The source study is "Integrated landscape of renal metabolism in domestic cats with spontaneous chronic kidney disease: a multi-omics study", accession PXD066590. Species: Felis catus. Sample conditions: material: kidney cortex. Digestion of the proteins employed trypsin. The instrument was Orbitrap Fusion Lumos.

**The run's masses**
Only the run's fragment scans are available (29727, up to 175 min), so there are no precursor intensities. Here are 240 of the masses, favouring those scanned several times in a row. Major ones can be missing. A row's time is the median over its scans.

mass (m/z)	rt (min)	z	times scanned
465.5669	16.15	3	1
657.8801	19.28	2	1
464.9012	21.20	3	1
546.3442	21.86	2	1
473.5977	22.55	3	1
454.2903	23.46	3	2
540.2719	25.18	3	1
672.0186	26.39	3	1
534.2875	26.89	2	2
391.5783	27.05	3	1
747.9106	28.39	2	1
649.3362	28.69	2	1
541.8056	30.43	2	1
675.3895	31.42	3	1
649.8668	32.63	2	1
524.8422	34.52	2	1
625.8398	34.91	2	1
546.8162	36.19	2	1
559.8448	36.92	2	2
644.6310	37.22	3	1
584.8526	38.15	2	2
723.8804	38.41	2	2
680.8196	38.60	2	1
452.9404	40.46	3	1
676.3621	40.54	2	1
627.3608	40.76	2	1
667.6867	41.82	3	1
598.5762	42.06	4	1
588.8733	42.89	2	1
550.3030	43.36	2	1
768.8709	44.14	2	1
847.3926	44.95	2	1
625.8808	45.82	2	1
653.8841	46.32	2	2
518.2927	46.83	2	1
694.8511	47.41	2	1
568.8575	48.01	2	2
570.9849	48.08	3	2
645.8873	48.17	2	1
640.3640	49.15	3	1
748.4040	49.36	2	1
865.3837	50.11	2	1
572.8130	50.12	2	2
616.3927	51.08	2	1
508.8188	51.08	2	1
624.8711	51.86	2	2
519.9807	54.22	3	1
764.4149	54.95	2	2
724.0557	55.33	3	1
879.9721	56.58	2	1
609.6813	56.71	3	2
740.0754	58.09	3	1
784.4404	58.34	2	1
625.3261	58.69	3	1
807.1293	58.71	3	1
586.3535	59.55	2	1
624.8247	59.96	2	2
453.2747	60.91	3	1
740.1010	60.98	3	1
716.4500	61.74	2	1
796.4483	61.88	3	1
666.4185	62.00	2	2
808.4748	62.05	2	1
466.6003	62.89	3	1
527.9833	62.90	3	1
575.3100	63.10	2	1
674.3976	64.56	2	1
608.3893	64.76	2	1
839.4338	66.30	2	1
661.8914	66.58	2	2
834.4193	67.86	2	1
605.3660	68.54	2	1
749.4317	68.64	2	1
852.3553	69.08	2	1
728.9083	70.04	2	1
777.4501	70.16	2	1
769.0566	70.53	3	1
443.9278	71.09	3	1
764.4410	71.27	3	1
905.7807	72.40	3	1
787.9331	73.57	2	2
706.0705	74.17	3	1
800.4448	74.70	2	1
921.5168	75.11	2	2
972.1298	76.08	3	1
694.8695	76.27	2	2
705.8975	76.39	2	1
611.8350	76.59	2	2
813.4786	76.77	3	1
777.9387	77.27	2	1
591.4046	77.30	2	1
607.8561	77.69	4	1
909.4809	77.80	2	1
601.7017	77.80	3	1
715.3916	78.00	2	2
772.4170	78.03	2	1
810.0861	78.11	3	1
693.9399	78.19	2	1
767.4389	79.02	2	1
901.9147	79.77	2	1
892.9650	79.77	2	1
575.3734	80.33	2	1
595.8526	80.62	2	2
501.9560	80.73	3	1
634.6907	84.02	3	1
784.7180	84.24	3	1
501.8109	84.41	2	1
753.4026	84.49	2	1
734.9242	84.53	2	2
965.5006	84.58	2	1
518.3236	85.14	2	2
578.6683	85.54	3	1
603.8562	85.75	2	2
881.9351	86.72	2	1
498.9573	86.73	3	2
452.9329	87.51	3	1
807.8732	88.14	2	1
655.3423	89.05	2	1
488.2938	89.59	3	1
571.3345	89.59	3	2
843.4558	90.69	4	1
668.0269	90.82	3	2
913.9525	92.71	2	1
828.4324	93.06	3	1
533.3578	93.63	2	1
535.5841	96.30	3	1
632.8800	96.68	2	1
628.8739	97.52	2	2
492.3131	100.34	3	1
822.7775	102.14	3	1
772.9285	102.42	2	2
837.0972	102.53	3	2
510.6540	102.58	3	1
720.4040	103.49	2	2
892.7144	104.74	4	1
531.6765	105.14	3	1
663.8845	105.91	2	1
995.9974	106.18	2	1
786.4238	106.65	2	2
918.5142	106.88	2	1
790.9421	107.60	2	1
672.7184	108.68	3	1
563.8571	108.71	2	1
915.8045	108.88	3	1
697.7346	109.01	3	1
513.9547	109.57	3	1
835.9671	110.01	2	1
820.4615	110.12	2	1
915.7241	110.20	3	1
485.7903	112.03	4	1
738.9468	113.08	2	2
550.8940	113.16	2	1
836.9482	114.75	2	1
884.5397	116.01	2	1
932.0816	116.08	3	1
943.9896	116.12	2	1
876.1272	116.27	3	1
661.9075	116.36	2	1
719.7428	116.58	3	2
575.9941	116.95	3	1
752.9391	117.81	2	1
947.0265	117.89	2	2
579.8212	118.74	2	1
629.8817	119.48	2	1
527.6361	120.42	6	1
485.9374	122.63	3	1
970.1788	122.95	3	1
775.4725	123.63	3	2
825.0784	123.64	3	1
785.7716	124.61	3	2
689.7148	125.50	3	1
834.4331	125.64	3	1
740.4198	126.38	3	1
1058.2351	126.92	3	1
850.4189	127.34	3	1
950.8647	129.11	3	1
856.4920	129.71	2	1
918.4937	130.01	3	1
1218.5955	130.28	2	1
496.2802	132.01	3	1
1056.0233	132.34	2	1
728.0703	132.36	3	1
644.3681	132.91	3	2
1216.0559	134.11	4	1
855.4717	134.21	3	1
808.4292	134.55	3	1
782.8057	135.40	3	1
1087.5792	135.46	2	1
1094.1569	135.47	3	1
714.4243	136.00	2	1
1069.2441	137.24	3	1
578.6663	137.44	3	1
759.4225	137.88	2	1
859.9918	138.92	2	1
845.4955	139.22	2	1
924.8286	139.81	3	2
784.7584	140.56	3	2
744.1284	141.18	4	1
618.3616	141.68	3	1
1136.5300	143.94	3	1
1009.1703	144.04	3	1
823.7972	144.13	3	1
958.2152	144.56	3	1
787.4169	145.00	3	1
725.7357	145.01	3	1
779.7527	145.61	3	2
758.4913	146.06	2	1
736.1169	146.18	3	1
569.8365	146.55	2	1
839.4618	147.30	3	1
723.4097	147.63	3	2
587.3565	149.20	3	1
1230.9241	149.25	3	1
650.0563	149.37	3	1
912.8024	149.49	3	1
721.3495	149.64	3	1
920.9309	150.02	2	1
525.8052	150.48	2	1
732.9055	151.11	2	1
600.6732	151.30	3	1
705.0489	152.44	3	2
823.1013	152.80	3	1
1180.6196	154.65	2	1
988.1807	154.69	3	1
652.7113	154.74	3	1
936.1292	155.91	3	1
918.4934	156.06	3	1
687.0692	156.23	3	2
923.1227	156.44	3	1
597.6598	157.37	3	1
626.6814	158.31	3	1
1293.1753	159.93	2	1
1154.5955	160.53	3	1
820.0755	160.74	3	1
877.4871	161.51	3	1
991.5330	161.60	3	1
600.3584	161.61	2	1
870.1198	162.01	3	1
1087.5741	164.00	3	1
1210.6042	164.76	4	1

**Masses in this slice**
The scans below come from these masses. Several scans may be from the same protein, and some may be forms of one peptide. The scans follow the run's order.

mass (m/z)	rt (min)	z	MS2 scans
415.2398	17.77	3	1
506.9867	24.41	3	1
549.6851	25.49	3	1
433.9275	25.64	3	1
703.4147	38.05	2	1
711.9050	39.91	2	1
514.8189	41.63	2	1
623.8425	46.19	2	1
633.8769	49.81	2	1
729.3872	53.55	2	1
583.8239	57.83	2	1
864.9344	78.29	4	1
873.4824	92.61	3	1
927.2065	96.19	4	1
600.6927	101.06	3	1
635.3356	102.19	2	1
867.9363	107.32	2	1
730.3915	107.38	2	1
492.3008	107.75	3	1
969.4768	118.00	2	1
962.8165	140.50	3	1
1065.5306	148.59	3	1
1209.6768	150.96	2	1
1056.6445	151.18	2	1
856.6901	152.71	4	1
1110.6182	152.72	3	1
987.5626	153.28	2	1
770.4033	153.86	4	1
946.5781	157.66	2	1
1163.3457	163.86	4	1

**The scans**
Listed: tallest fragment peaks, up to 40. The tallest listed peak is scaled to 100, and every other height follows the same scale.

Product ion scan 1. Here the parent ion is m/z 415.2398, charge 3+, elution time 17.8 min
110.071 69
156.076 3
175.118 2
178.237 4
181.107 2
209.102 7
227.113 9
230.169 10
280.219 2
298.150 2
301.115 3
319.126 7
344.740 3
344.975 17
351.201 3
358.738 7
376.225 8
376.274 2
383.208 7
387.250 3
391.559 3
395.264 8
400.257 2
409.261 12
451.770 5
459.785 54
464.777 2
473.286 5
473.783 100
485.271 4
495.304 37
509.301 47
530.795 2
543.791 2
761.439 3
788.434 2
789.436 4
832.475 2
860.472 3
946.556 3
What each peak is: Imm-H 110.071, y2-H2O 209.102, y2 227.113, tag ion 230.169, y3 298.150, b2²⁺ 358.738, b3-H2O²⁺ 400.257, b3²⁺ 409.261, b4-H2O²⁺ 464.777, b4²⁺ 473.783, b5²⁺ 509.301, b4 946.556
First choice: [+229.1629]-K[+229.1629]ETEAHA, very likely, 90%

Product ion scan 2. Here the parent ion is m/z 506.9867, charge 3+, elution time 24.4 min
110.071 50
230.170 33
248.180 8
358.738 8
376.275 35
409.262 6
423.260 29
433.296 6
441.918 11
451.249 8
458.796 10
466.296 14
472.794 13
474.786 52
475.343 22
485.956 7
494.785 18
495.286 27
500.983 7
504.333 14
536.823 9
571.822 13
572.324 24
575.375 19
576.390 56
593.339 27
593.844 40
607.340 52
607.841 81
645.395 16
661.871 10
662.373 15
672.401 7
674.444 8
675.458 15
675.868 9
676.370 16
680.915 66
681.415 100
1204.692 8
What each peak is: tag ion 230.170, b2²⁺ 358.738, y1 376.275, b3²⁺ 423.260, b4²⁺ 472.794, prec-H2O³⁺ 500.983, y3 504.333, b6²⁺ 536.823, y4 575.375, y5 674.444
First choice: [+229.1629]-K[+229.1629]EEVAGAK[+229.1629], very likely, 90%

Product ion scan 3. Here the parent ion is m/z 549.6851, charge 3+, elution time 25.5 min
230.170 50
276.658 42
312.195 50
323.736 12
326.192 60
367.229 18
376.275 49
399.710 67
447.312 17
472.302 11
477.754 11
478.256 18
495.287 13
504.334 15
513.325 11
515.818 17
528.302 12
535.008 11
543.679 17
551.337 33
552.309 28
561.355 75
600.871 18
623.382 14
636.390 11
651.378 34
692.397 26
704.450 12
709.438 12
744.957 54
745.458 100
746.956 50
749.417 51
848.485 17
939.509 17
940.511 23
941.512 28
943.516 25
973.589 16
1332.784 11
What each peak is: tag ion 230.170, y1 376.275, y2 447.312, b5²⁺ 472.302, b6²⁺ 515.818, prec-H2O³⁺ 543.679, b7²⁺ 551.337, b8²⁺ 600.871, b9²⁺ 636.390, y5 704.450, y8 973.589
First choice: [+229.1629]-SK[+229.1629]PTASAVAK[+229.1629], near certain, 99%

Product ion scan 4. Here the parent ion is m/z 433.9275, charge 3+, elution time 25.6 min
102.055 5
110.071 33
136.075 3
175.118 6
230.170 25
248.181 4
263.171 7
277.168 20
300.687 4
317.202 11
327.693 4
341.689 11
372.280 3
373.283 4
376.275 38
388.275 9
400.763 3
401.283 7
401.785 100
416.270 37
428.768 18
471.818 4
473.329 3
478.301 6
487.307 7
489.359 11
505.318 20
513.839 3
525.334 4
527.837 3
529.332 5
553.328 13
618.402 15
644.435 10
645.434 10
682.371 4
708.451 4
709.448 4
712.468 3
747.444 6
What each peak is: Imm-E 102.055, Imm-H 110.071, tag ion 230.170, b3²⁺ 277.168, b1 317.202, b4²⁺ 341.689, y1 376.275, a2 388.275, b2 416.270, y2-H2O 487.307, y2 505.318, a3 525.334, b3 553.328, y3 618.402, b4 682.371, y4 747.444
First choice: [+229.1629]-SVHELEK[+229.1629], near certain, 99%

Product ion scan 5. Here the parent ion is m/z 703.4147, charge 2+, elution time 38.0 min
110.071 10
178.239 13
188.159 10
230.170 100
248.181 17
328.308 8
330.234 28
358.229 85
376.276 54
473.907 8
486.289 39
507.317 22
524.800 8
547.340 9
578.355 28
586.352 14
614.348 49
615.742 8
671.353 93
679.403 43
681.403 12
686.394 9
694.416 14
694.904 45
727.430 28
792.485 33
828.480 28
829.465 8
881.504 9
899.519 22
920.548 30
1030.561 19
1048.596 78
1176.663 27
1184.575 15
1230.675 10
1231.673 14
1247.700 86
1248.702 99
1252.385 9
What each peak is: tag ion 230.170, a1 330.234, b1 358.229, y1 376.276, b2 486.289, y2 507.317, y7²⁺ 524.800, y3 578.355, a3 586.352, b3 614.348, y4 679.403, prec-H2O²⁺ 694.416, prec-NH3²⁺ 694.904, b4 727.430, y5 792.485, b5 828.480, b6-H2O 881.504, b6 899.519, y6 920.548, b7 1030.561, y7 1048.596
First choice: [+229.1629]-QQQLTAMK[+229.1629], near certain, 99%

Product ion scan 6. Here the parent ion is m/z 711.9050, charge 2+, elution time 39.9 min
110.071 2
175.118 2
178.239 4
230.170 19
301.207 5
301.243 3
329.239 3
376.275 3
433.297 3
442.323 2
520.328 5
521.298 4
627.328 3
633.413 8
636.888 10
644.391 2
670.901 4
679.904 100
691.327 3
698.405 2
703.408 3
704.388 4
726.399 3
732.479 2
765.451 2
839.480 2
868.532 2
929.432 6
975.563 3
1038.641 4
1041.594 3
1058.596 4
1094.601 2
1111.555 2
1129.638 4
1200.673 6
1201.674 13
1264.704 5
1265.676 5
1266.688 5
What each peak is: none
First choice: no peptide assigned

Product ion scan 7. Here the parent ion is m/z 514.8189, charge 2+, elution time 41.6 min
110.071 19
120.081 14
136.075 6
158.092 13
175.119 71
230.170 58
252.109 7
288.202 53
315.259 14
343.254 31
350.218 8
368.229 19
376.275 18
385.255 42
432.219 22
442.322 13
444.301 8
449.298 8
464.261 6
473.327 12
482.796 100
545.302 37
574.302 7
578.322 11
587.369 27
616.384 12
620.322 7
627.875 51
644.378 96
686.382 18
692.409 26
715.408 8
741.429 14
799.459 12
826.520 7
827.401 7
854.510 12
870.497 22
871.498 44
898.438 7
What each peak is: y1-NH3 158.092, y1 175.119, tag ion 230.170, y2 288.202, a1 315.259, b1 343.254, y3-NH3 368.229, y3 385.255, b2 444.301, a4 616.384, b4 644.378, y6 686.382, b5 741.429, a6 826.520, b6 854.510
First choice: [+229.1629]-LTAEPLR, near certain, 98%

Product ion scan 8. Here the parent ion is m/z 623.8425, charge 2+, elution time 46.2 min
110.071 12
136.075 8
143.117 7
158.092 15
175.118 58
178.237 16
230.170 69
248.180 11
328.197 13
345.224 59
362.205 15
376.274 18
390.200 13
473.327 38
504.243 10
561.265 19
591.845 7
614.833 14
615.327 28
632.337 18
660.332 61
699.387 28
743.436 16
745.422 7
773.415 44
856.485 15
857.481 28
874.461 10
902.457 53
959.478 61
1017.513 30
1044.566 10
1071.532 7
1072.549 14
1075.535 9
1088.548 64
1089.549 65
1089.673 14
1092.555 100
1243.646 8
What each peak is: y1-NH3 158.092, y1 175.118, tag ion 230.170, y3-NH3 328.197, y3 345.224, a1 362.205, b1 390.200, b2 504.243, b3 561.265, prec-H2O²⁺ 614.833, prec-NH3²⁺ 615.327, a4 632.337, b4 660.332, y7 743.436, a5 745.422, b5 773.415, y8 857.481, a6 874.461, b6 902.457, b7 959.478
First choice: [+229.1629]-C[+57.0215]NGVLEGIR, near certain, 99%

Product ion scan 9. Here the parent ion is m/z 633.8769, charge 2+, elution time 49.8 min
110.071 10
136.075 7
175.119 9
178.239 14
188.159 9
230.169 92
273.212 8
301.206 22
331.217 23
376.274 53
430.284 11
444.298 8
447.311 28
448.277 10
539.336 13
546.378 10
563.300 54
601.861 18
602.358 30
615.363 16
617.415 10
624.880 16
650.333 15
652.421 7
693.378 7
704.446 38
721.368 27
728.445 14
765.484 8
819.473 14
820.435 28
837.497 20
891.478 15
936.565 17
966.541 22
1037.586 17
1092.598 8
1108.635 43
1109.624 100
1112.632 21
What each peak is: tag ion 230.169, a1 273.212, b1 301.206, y1 376.274, y2-NH3 430.284, y2 447.311, b2 448.277, y3 546.378, b3 563.300, y4 617.415, b4 650.333, a5 693.378, y5 704.446, b5 721.368, y6 819.473, b6 820.435, b7 891.478, y7 966.541
First choice: [+229.1629]-AFDSAVAK[+229.1629], near certain, 99%
Further peaks fit a co-eluting peptide: [+229.1629]-TVGQLYK[+229.1629] [z=2] - y2 539.336, b4 615.363, y3 652.421, b5 728.445, y5 837.497, y6 936.565

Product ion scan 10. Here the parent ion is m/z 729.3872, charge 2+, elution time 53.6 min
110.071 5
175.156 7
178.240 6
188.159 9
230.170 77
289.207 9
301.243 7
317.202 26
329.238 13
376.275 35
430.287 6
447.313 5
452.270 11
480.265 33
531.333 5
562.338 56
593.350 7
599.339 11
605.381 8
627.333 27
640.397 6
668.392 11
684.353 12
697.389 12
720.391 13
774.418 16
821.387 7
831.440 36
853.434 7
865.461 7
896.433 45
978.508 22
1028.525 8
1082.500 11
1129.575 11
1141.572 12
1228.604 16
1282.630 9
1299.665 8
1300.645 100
What each peak is: tag ion 230.170, a1 289.207, b1 317.202, y1 376.275, a2 452.270, b2 480.265, y3 562.338, a3 599.339, b3 627.333, b4 684.353, y5 774.418, y6 831.440, b6 896.433, y7 978.508, b8 1082.500, y8 1141.572
First choice: [+229.1629]-SYFGPDGEK[+229.1629], near certain, 99%

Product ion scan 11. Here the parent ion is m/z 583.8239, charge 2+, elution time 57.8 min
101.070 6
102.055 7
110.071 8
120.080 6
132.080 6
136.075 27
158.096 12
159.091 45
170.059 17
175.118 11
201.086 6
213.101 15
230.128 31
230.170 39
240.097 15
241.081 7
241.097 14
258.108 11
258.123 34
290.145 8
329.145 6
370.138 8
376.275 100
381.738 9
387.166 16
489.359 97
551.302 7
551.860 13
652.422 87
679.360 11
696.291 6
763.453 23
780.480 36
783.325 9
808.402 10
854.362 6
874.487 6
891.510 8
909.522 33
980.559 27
What each peak is: Imm-Q 101.070, Imm-E 102.055, Imm-Y 136.075, Imm-W 159.091, internal AE 201.086, a2 230.128, tag ion 230.170, internal EQ-H2O 240.097, internal EQ 258.108, b2 258.123, internal AEQ 329.145, y1 376.275, b3 387.166, y2 489.359, y3 652.422, y4-NH3 763.453, y4 780.480, y5-H2O 891.510, y5 909.522, y6 980.559
First choice: WAEQYLK[+229.1629], near certain, 99%

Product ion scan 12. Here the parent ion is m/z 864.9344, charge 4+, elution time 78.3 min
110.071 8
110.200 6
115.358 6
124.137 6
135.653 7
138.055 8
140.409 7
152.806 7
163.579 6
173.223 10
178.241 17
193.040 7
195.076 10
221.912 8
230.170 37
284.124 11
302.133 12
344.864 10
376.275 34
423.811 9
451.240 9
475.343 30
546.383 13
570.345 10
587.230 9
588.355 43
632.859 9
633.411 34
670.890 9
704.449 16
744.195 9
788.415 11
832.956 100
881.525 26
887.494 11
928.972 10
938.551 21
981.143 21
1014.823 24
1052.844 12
What each peak is: tag ion 230.170, y1 376.275, y2 475.343, y3 546.383, b4-H2O 570.345, b4 588.355, y4 633.411, y5 704.449, b7 881.525, b8 938.551
First choice: [+229.1629]-TVASPPVGPQTPAEGENDEQSSTDQASAVK[+229.1629] at M+1, very likely, 90%

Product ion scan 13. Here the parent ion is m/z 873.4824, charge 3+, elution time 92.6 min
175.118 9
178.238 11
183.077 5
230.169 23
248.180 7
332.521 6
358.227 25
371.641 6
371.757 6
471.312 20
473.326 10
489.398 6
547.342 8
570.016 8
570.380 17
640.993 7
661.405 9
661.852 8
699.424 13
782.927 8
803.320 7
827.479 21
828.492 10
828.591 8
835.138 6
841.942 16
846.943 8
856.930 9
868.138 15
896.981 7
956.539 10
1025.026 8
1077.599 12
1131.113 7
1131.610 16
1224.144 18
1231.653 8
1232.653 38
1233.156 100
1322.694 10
What each peak is: y1 175.118, tag ion 230.169, b1 358.227, b2 471.312, b3 570.380, y8²⁺ 661.852, b4 699.424, b5 827.479, y11²⁺ 846.943, y14²⁺ 1025.026, y16²⁺ 1131.113, y16²⁺ iso1 1131.610, y8 1322.694
First choice: [+229.1629]-QLVEQVEQIQK[+229.1629]EQNYQR, near certain, 99%

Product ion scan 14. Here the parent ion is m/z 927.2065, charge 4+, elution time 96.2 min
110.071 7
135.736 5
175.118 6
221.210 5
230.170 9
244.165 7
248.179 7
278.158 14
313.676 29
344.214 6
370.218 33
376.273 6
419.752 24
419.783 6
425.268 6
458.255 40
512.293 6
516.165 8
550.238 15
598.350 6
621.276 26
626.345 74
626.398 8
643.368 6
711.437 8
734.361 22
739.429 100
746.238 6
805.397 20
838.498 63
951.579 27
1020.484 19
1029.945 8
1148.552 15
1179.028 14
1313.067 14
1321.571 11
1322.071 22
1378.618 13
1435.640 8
What each peak is: none
First choice: unknown

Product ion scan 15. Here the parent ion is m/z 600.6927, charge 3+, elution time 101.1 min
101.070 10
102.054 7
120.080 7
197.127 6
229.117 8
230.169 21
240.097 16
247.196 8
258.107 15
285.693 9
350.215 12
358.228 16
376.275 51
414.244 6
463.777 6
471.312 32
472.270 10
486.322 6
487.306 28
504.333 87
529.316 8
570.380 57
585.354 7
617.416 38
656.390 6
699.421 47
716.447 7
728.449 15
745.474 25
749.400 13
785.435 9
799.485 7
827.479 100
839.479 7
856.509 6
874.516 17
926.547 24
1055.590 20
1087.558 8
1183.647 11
Against scan 13, the neutral mass is about 818.37 Da lighter. Shared peaks include scan 13's b1, b2, b3, b4 and b5. Moved by the same mass: scan 13's y8 to 504.333 (y2 here).
What each peak is: Imm-Q 101.070, Imm-E 102.054, internal VE 229.117, tag ion 230.169, internal EQ-H2O 240.097, internal EQ 258.107, b1 358.228, y1 376.275, b2 471.312, y2-H2O 486.322, y2 504.333, b3 570.380, y3 617.416, b4 699.421, y4-NH3 728.449, y4 745.474, a5 799.485, b5 827.479, y5-H2O 856.509, y5 874.516, b6 926.547, b7 1055.590, b8 1183.647
First choice: [+229.1629]-QLVEQVEQIQK[+229.1629], near certain, 99%

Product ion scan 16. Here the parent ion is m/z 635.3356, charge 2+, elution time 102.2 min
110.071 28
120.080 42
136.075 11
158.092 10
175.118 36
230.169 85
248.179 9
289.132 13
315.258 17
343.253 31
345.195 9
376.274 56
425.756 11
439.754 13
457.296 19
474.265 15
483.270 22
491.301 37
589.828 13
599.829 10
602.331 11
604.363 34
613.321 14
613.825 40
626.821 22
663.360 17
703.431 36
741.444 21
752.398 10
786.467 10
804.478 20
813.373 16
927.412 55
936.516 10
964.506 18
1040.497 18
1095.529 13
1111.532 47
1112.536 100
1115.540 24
What each peak is: Imm-F 120.080, y1-NH3 158.092, y1 175.118, tag ion 230.169, y2-NH3 289.132, a1 315.258, b1 343.253, b2 457.296, b3 604.363, prec-NH3²⁺ 626.821, b4 703.431, b5-H2O 786.467, b5 804.478, y6 813.373, y7 927.412, a6 936.516, b6 964.506
First choice: [+229.1629]-LNFVTC[+57.0215]MR, near certain, 99%

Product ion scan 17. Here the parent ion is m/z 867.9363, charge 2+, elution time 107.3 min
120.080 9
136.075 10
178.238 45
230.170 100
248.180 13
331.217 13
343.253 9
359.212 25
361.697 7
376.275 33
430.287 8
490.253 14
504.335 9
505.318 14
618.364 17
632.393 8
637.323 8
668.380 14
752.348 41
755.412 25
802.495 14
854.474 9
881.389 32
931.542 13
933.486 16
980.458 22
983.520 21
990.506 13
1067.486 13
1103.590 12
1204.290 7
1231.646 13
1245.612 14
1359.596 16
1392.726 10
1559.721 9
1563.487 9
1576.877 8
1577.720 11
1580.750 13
What each peak is: Imm-F 120.080, Imm-Y 136.075, tag ion 230.170, a1 331.217, b1 359.212, y1 376.275, b2 490.253, y2 505.318, b3 637.323, y3 668.380, b4 752.348, y4 755.412, y5 854.474, b5 881.389, b6 980.458, y6 983.520, b7 1067.486, y8 1245.612, b9 1359.596
First choice: [+229.1629]-EMFDEVSYEK[+229.1629], near certain, 99%
Further peaks fit a co-eluting peptide: [+229.1629]-LSSTWEGIQAGK[+229.1629] [z=2] - b2 430.287, y3 504.335, b4 618.364, y4 632.393, y6 802.495, y7 931.542, b6 933.486, b7 990.506, b8 1103.590, b9 1231.646, y11 1392.726

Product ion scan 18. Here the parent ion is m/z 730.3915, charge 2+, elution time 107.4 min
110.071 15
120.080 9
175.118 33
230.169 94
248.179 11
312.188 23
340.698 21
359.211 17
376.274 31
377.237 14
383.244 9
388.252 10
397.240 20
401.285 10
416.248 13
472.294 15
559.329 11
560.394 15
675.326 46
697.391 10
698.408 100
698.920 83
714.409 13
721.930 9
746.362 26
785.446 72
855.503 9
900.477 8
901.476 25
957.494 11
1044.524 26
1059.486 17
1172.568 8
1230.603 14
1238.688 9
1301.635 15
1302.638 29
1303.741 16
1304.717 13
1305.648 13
What each peak is: y1 175.118, tag ion 230.169, a1 388.252, y3 401.285, b1 416.248, b4 675.326, y6-NH3 697.391, y6 714.409, b5 746.362, y7 785.446, y8 900.477, y9 957.494, y10 1044.524, b8 1059.486, b9 1172.568
First choice: [+229.1629]-WSGDAPSELLR, near certain, 99%

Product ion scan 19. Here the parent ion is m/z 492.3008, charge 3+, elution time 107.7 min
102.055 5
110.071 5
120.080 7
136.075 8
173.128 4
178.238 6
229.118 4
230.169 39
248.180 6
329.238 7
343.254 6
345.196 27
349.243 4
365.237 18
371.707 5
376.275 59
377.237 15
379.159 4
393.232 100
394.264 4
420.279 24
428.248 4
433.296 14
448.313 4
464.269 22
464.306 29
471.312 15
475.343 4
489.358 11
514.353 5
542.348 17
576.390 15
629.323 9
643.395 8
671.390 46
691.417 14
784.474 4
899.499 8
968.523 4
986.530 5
What each peak is: Imm-E 102.055, tag ion 230.169, b1 343.254, y1 376.275, b2 471.312, y2 489.358, a3 514.353, b3 542.348, y3 576.390, a4 643.395, b4 671.390, y4 691.417, b5 784.474, b6 899.499, b7-H2O 968.523, b7 986.530
First choice: [+229.1629]-LQAEIDSIK[+229.1629], near certain, 99%

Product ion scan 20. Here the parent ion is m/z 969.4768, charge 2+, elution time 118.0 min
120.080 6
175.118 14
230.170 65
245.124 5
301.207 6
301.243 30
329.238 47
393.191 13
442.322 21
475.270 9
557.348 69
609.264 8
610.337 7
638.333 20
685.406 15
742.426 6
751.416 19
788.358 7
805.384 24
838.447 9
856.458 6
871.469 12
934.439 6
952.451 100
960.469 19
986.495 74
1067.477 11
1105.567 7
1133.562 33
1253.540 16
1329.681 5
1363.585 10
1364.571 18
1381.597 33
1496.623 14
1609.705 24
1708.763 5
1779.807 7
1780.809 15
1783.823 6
What each peak is: Imm-F 120.080, y1 175.118, tag ion 230.170, y2-NH3 245.124, a1 301.243, b1 329.238, y3 393.191, b2 442.322, b3 557.348, y5 609.264, b4 685.406, b5 742.426, y7-NH3 788.358, y7 805.384, b6 871.469, y8-H2O 934.439, y8 952.451, prec-H2O²⁺ 960.469, b7 986.495, y9 1067.477, a8 1105.567, b8 1133.562, y11 1253.540, b10 1329.681, y12-H2O 1363.585, y12-NH3 1364.571, y12 1381.597, y13 1496.623, y14 1609.705
First choice: [+229.1629]-VLDQGEDFPVSEMSR, near certain, 99%

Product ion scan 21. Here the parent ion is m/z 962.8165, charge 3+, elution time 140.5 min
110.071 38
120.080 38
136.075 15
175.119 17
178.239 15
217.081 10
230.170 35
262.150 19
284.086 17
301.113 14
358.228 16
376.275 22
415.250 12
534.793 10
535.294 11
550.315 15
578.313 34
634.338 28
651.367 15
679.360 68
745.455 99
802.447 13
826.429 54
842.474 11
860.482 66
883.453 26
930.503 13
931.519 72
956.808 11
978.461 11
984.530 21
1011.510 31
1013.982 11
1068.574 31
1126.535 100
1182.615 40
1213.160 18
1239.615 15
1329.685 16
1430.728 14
What each peak is: none
First choice: no reliable match

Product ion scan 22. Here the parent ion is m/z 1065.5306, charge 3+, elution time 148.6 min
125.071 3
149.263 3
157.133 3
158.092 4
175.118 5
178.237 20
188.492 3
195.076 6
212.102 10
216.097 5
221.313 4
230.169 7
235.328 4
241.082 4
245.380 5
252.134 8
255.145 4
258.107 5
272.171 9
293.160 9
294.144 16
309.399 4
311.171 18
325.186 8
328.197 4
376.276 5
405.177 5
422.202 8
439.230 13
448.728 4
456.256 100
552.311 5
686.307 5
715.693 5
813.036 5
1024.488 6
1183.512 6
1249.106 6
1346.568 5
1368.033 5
What each peak is: y1-NH3 158.092, y1 175.118, b2-NH3 195.076, b2 212.102, internal SQ 216.097, y2-NH3 255.145, internal QE 258.107, y2 272.171, b3-H2O 293.160, b3-NH3 294.144, b3 311.171, internal PVQ 325.186, b4-NH3 422.202, b4 439.230, y4 456.256, b5 552.311, y6 686.307, y10 1183.512, y11 1346.568
First choice: NPVQISQEQLLALETALYC[+57.0215]THVDDPSPR, very likely, 90%

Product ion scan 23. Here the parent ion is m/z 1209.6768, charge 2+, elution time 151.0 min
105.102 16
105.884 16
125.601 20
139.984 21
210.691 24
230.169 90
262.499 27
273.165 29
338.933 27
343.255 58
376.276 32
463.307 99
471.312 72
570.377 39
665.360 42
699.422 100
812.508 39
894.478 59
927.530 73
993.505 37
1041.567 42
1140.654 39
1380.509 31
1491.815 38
What each peak is: tag ion 230.169, b1 343.255, y1 376.276, y2 463.307, b2 471.312, b3 570.377, y4 665.360, b4 699.422, b5 812.508, y6 894.478, b6 927.530, b7 1041.567, b8 1140.654, y12 1491.815
First choice: [+229.1629]-LQVELDNVTGLLTQSDSK[+229.1629], near certain, 99%

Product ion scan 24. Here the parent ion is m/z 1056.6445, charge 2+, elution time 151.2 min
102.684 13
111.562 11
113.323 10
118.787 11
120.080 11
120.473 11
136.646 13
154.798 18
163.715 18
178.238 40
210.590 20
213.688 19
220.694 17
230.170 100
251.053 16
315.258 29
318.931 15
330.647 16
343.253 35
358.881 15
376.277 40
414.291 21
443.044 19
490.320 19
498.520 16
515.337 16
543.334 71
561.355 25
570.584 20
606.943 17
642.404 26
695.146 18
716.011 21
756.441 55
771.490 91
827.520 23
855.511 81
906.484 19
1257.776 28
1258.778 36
What each peak is: tag ion 230.170, a1 315.258, b1 343.253, y1 376.277, b2 414.291, y2 490.320, a3 515.337, b3 543.334, y3 561.355, b4 642.404, b6 756.441, y5 771.490, a7 827.520, b7 855.511, y9 1257.776, y9 iso1 1258.778
First choice: [+229.1629]-IAEVGGVPYLLPLANK[+229.1629], near certain, 99%

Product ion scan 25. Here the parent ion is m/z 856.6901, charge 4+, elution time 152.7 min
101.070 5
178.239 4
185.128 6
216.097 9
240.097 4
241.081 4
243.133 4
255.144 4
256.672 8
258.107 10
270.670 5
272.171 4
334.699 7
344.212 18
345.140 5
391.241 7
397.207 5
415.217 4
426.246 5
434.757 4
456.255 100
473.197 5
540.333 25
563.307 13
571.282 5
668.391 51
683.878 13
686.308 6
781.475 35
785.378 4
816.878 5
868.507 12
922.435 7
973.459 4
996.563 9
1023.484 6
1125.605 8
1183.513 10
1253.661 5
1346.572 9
Relative to scan 22, the neutral mass is about 229.16 Da heavier. Recurring here: that scan's y2, y4, y6, y10 and y11. Moved by the same mass: that scan's b3 to 540.333, b4 to 668.391, b5 to 781.475.
What each peak is: Imm-Q 101.070, internal LA 185.128, internal SQ 216.097, internal QE-H2O 240.097, internal LE 243.133, y2-NH3 255.144, internal QE 258.107, y2 272.171, b1 344.212, internal SQE 345.140, internal ALET 415.217, y4 456.255, internal SQEQ 473.197, b3 540.333, y5 571.282, b4 668.391, y6 686.308, b5 781.475, y7 785.378, b6 868.507, y8 922.435, b7 996.563, y9 1023.484, b8 1125.605, y10 1183.513, b9 1253.661, y11 1346.572
First choice: [+229.1629]-NPVQISQEQLLALETALYC[+57.0215]THVDDPSPR, near certain, 99%

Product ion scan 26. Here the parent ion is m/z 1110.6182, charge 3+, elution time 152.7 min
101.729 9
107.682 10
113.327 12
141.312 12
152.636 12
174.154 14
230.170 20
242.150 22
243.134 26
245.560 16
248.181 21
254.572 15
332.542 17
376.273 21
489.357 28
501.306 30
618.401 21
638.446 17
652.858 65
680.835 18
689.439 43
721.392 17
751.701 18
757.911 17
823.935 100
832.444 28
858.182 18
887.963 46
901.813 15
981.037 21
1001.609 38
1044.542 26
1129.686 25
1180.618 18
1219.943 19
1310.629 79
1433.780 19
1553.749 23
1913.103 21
What each peak is: tag ion 230.170, internal QI 242.150, internal LE 243.134, y1 376.273, y2 489.357, b5²⁺ 501.306, y3 618.401, b8²⁺ 652.858, y4 689.439, b10-NH3²⁺ 757.911, b11²⁺ 823.935, b12²⁺ 887.963, b5 1001.609, b15²⁺ 1044.542, y8 1129.686
First choice: [+229.1629]-K[+229.1629]LEGDSTDLNDQIAELQAQIAELK[+229.1629], very likely, 90%

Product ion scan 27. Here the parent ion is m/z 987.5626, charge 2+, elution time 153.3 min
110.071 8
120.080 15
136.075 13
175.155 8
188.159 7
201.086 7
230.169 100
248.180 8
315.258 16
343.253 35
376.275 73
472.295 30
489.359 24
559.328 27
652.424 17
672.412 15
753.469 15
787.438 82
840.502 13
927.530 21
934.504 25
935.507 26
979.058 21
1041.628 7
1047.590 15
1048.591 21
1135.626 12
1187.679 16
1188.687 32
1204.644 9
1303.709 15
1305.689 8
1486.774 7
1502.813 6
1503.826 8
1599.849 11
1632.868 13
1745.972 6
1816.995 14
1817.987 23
What each peak is: Imm-F 120.080, Imm-Y 136.075, tag ion 230.169, a1 315.258, b1 343.253, y1 376.275, b2 472.295, y2 489.359, b3 559.328, y3 652.424, b4 672.412, y4 753.469, b5 787.438, y5 840.502, y6 927.530, b6 934.504, b6 iso1 935.507, b7 1047.590, y8 1187.679
First choice: [+229.1629]-LESLDFLSSTYLK[+229.1629], near certain, 99%

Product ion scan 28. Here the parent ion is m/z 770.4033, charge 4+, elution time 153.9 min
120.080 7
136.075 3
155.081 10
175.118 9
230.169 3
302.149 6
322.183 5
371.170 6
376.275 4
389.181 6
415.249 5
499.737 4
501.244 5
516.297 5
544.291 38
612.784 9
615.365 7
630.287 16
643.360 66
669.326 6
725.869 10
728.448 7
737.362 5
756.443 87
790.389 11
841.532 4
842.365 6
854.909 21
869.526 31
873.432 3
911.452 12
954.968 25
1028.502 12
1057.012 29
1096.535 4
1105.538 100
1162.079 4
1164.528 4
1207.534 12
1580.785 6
What each peak is: Imm-F 120.080, Imm-Y 136.075, internal PG 155.081, y1 175.118, tag ion 230.169, internal PGF 302.149, internal PGFS 389.181, b2 415.249, y7²⁺ 499.737, y3 501.244, a3 516.297, b3 544.291, y9²⁺ 612.784, a4 615.365, y4 630.287, b4 643.360, y10²⁺ 669.326, y11²⁺ 725.869, a5 728.448, y18³⁺ 737.362, b5 756.443, y12²⁺ 790.389, a6 841.532, y6 842.365, y13²⁺ 854.909, b6 869.526, y14²⁺ 911.452, y15²⁺ 954.968, y16²⁺ 1028.502, y17²⁺ 1057.012, y18-H2O²⁺ 1096.535, y18²⁺ 1105.538, y19²⁺ 1162.079, y9-NH3 1207.534
First choice: [+229.1629]-GQEVLIPGFSIEELLPERPDEYYR, near certain, 99%

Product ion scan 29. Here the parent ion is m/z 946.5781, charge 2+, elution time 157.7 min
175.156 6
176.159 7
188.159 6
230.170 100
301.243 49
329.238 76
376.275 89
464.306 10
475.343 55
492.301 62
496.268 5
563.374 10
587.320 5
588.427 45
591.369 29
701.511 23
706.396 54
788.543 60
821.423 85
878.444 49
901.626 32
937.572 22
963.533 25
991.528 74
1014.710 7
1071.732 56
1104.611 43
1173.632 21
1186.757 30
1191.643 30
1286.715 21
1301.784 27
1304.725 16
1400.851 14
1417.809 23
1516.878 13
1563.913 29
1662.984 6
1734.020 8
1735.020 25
What each peak is: tag ion 230.170, a1 301.243, b1 329.238, y1 376.275, a2 464.306, y2 475.343, b2 492.301, a3 563.374, y3 588.427, b3 591.369, y4 701.511, b4 706.396, y5 788.543, b5 821.423, b6 878.444, y6 901.626, prec-H2O²⁺ 937.572, a7 963.533, b7 991.528, y7 1014.710, y8 1071.732, b8 1104.611, b9-H2O 1173.632, y9 1186.757, b9 1191.643, b10-H2O 1286.715, y10 1301.784, b10 1304.725, y11 1400.851, b11 1417.809, b12 1516.878, y12 1563.913
First choice: [+229.1629]-VYVDDGLISLLVK[+229.1629], near certain, 99%

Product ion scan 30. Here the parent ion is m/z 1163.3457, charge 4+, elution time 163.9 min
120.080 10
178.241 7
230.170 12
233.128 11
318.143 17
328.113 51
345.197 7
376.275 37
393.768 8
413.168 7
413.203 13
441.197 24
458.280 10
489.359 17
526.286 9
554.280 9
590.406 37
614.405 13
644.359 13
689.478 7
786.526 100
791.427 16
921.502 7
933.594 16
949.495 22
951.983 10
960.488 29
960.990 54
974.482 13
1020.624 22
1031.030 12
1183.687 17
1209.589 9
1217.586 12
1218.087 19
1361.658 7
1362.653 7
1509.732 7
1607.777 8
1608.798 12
What each peak is: Imm-F 120.080, tag ion 230.170, internal PYG 318.143, internal PDD 328.113, b1 345.197, y1 376.275, y5²⁺ 393.768, internal PEGE 413.168, internal PDDL 441.197, b2 458.280, y2 489.359, internal PDDLL 554.280, y3 590.406, b3 644.359, y4 689.478, y5 786.526, b4 791.427, a6 921.502, y6 933.594, b6 949.495, y7 1020.624, y8 1183.687, b10 1361.658, b10 iso1 1362.653, b12 1607.777
First choice: [+229.1629]-DIWFGTPEGEFVSM[+15.9949]GIISDGNPYGVPDDLLYSFPVTIK[+229.1629], very likely, 90%

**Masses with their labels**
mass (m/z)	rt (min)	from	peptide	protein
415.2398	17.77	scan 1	[+229.1629]-K[+229.1629]ETEAHA	CA12
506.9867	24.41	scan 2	[+229.1629]-K[+229.1629]EEVAGAK[+229.1629]	IMMT
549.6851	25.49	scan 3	[+229.1629]-SK[+229.1629]PTASAVAK[+229.1629]	a variant or close relative of IMMT
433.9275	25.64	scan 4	[+229.1629]-SVHELEK[+229.1629]	MYH9
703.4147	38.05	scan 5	[+229.1629]-QQQLTAMK[+229.1629]	MYH9
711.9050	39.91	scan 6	unlabelled	-
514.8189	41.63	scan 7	[+229.1629]-LTAEPLR	ERAP1
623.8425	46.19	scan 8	[+229.1629]-C[+57.0215]NGVLEGIR	MYH9
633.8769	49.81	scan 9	[+229.1629]-AFDSAVAK[+229.1629]	IMMT
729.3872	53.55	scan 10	[+229.1629]-SYFGPDGEK[+229.1629]	CA12
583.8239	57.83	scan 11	WAEQYLK[+229.1629]	ERP29
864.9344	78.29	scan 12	[+229.1629]-TVASPPVGPQTPAEGENDEQSSTDQASAVK[+229.1629] at M+1	UBR4
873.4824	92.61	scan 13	[+229.1629]-QLVEQVEQIQK[+229.1629]EQNYQR	TMED9
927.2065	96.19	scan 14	unlabelled	-
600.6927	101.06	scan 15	[+229.1629]-QLVEQVEQIQK[+229.1629]	TMED9
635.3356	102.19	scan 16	[+229.1629]-LNFVTC[+57.0215]MR	CD1H11orf54
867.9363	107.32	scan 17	[+229.1629]-EMFDEVSYEK[+229.1629]	ERAP1
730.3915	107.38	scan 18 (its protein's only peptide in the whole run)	[+229.1629]-WSGDAPSELLR	DNAJC12 (rests on one peptide)
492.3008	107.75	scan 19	[+229.1629]-LQAEIDSIK[+229.1629]	KRT7 (or a close relative)
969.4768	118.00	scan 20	[+229.1629]-VLDQGEDFPVSEMSR	ERP29
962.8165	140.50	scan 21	unlabelled	-
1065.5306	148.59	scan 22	NPVQISQEQLLALETALYC[+57.0215]THVDDPSPR	CA12
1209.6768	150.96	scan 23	[+229.1629]-LQVELDNVTGLLTQSDSK[+229.1629]	MYH9
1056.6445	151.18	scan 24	[+229.1629]-IAEVGGVPYLLPLANK[+229.1629]	CD1H11orf54
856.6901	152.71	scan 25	[+229.1629]-NPVQISQEQLLALETALYC[+57.0215]THVDDPSPR	CA12
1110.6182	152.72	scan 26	[+229.1629]-K[+229.1629]LEGDSTDLNDQIAELQAQIAELK[+229.1629]	MYH9
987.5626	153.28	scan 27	[+229.1629]-LESLDFLSSTYLK[+229.1629]	NPL
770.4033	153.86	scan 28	[+229.1629]-GQEVLIPGFSIEELLPERPDEYYR	CA12
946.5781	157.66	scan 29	[+229.1629]-VYVDDGLISLLVK[+229.1629]	PKM
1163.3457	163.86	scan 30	[+229.1629]-DIWFGTPEGEFVSM[+15.9949]GIISDGNPYGVPDDLLYSFPVTIK[+229.1629]	MDH1

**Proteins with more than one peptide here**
- Scans 1, 10, 22, 25 and 28: 4 peptides of Carbonic anhydrase (CA12, A0ABI7ZJ38). These scans cover residues 32-40, 196-219, 240-267 and 348-354 of its 354 residues.
- Scans 2, 3 and 9: 3 peptides of MICOS complex subunit MIC60 (IMMT, A0ABI7VZU1) or of its close relatives.
- Scans 4, 5, 8, 23 and 26: 5 peptides of Myosin-9 (MYH9, A0ABI7YXZ1). These scans cover residues 715-723, 824-831, 1073-1096, 1299-1316 and 1540-1546 of its 1981 residues.
- Scans 7 and 17: 2 peptides of Aminopeptidase (ERAP1, A0ABI7WVQ6). These scans cover residues 151-157 and 467-476 of its 977 residues.
- Scans 11 and 20: 2 peptides of Endoplasmic reticulum resident protein 29 (ERP29, A0ABI8AEB0). These scans cover residues 198-204 and 209-223 of its 261 residues.
- Scans 13 and 15: 2 peptides of GOLD domain-containing protein (TMED9, A0ABI7ZJ29). These scans cover residues 193-209 of its 258 residues.
- Scans 16 and 24: 2 peptides of Chromosome 11 open reading frame 54 (CD1H11orf54, A0ABI7XIT2). These scans cover residues 42-57 and 165-172 of its 298 residues.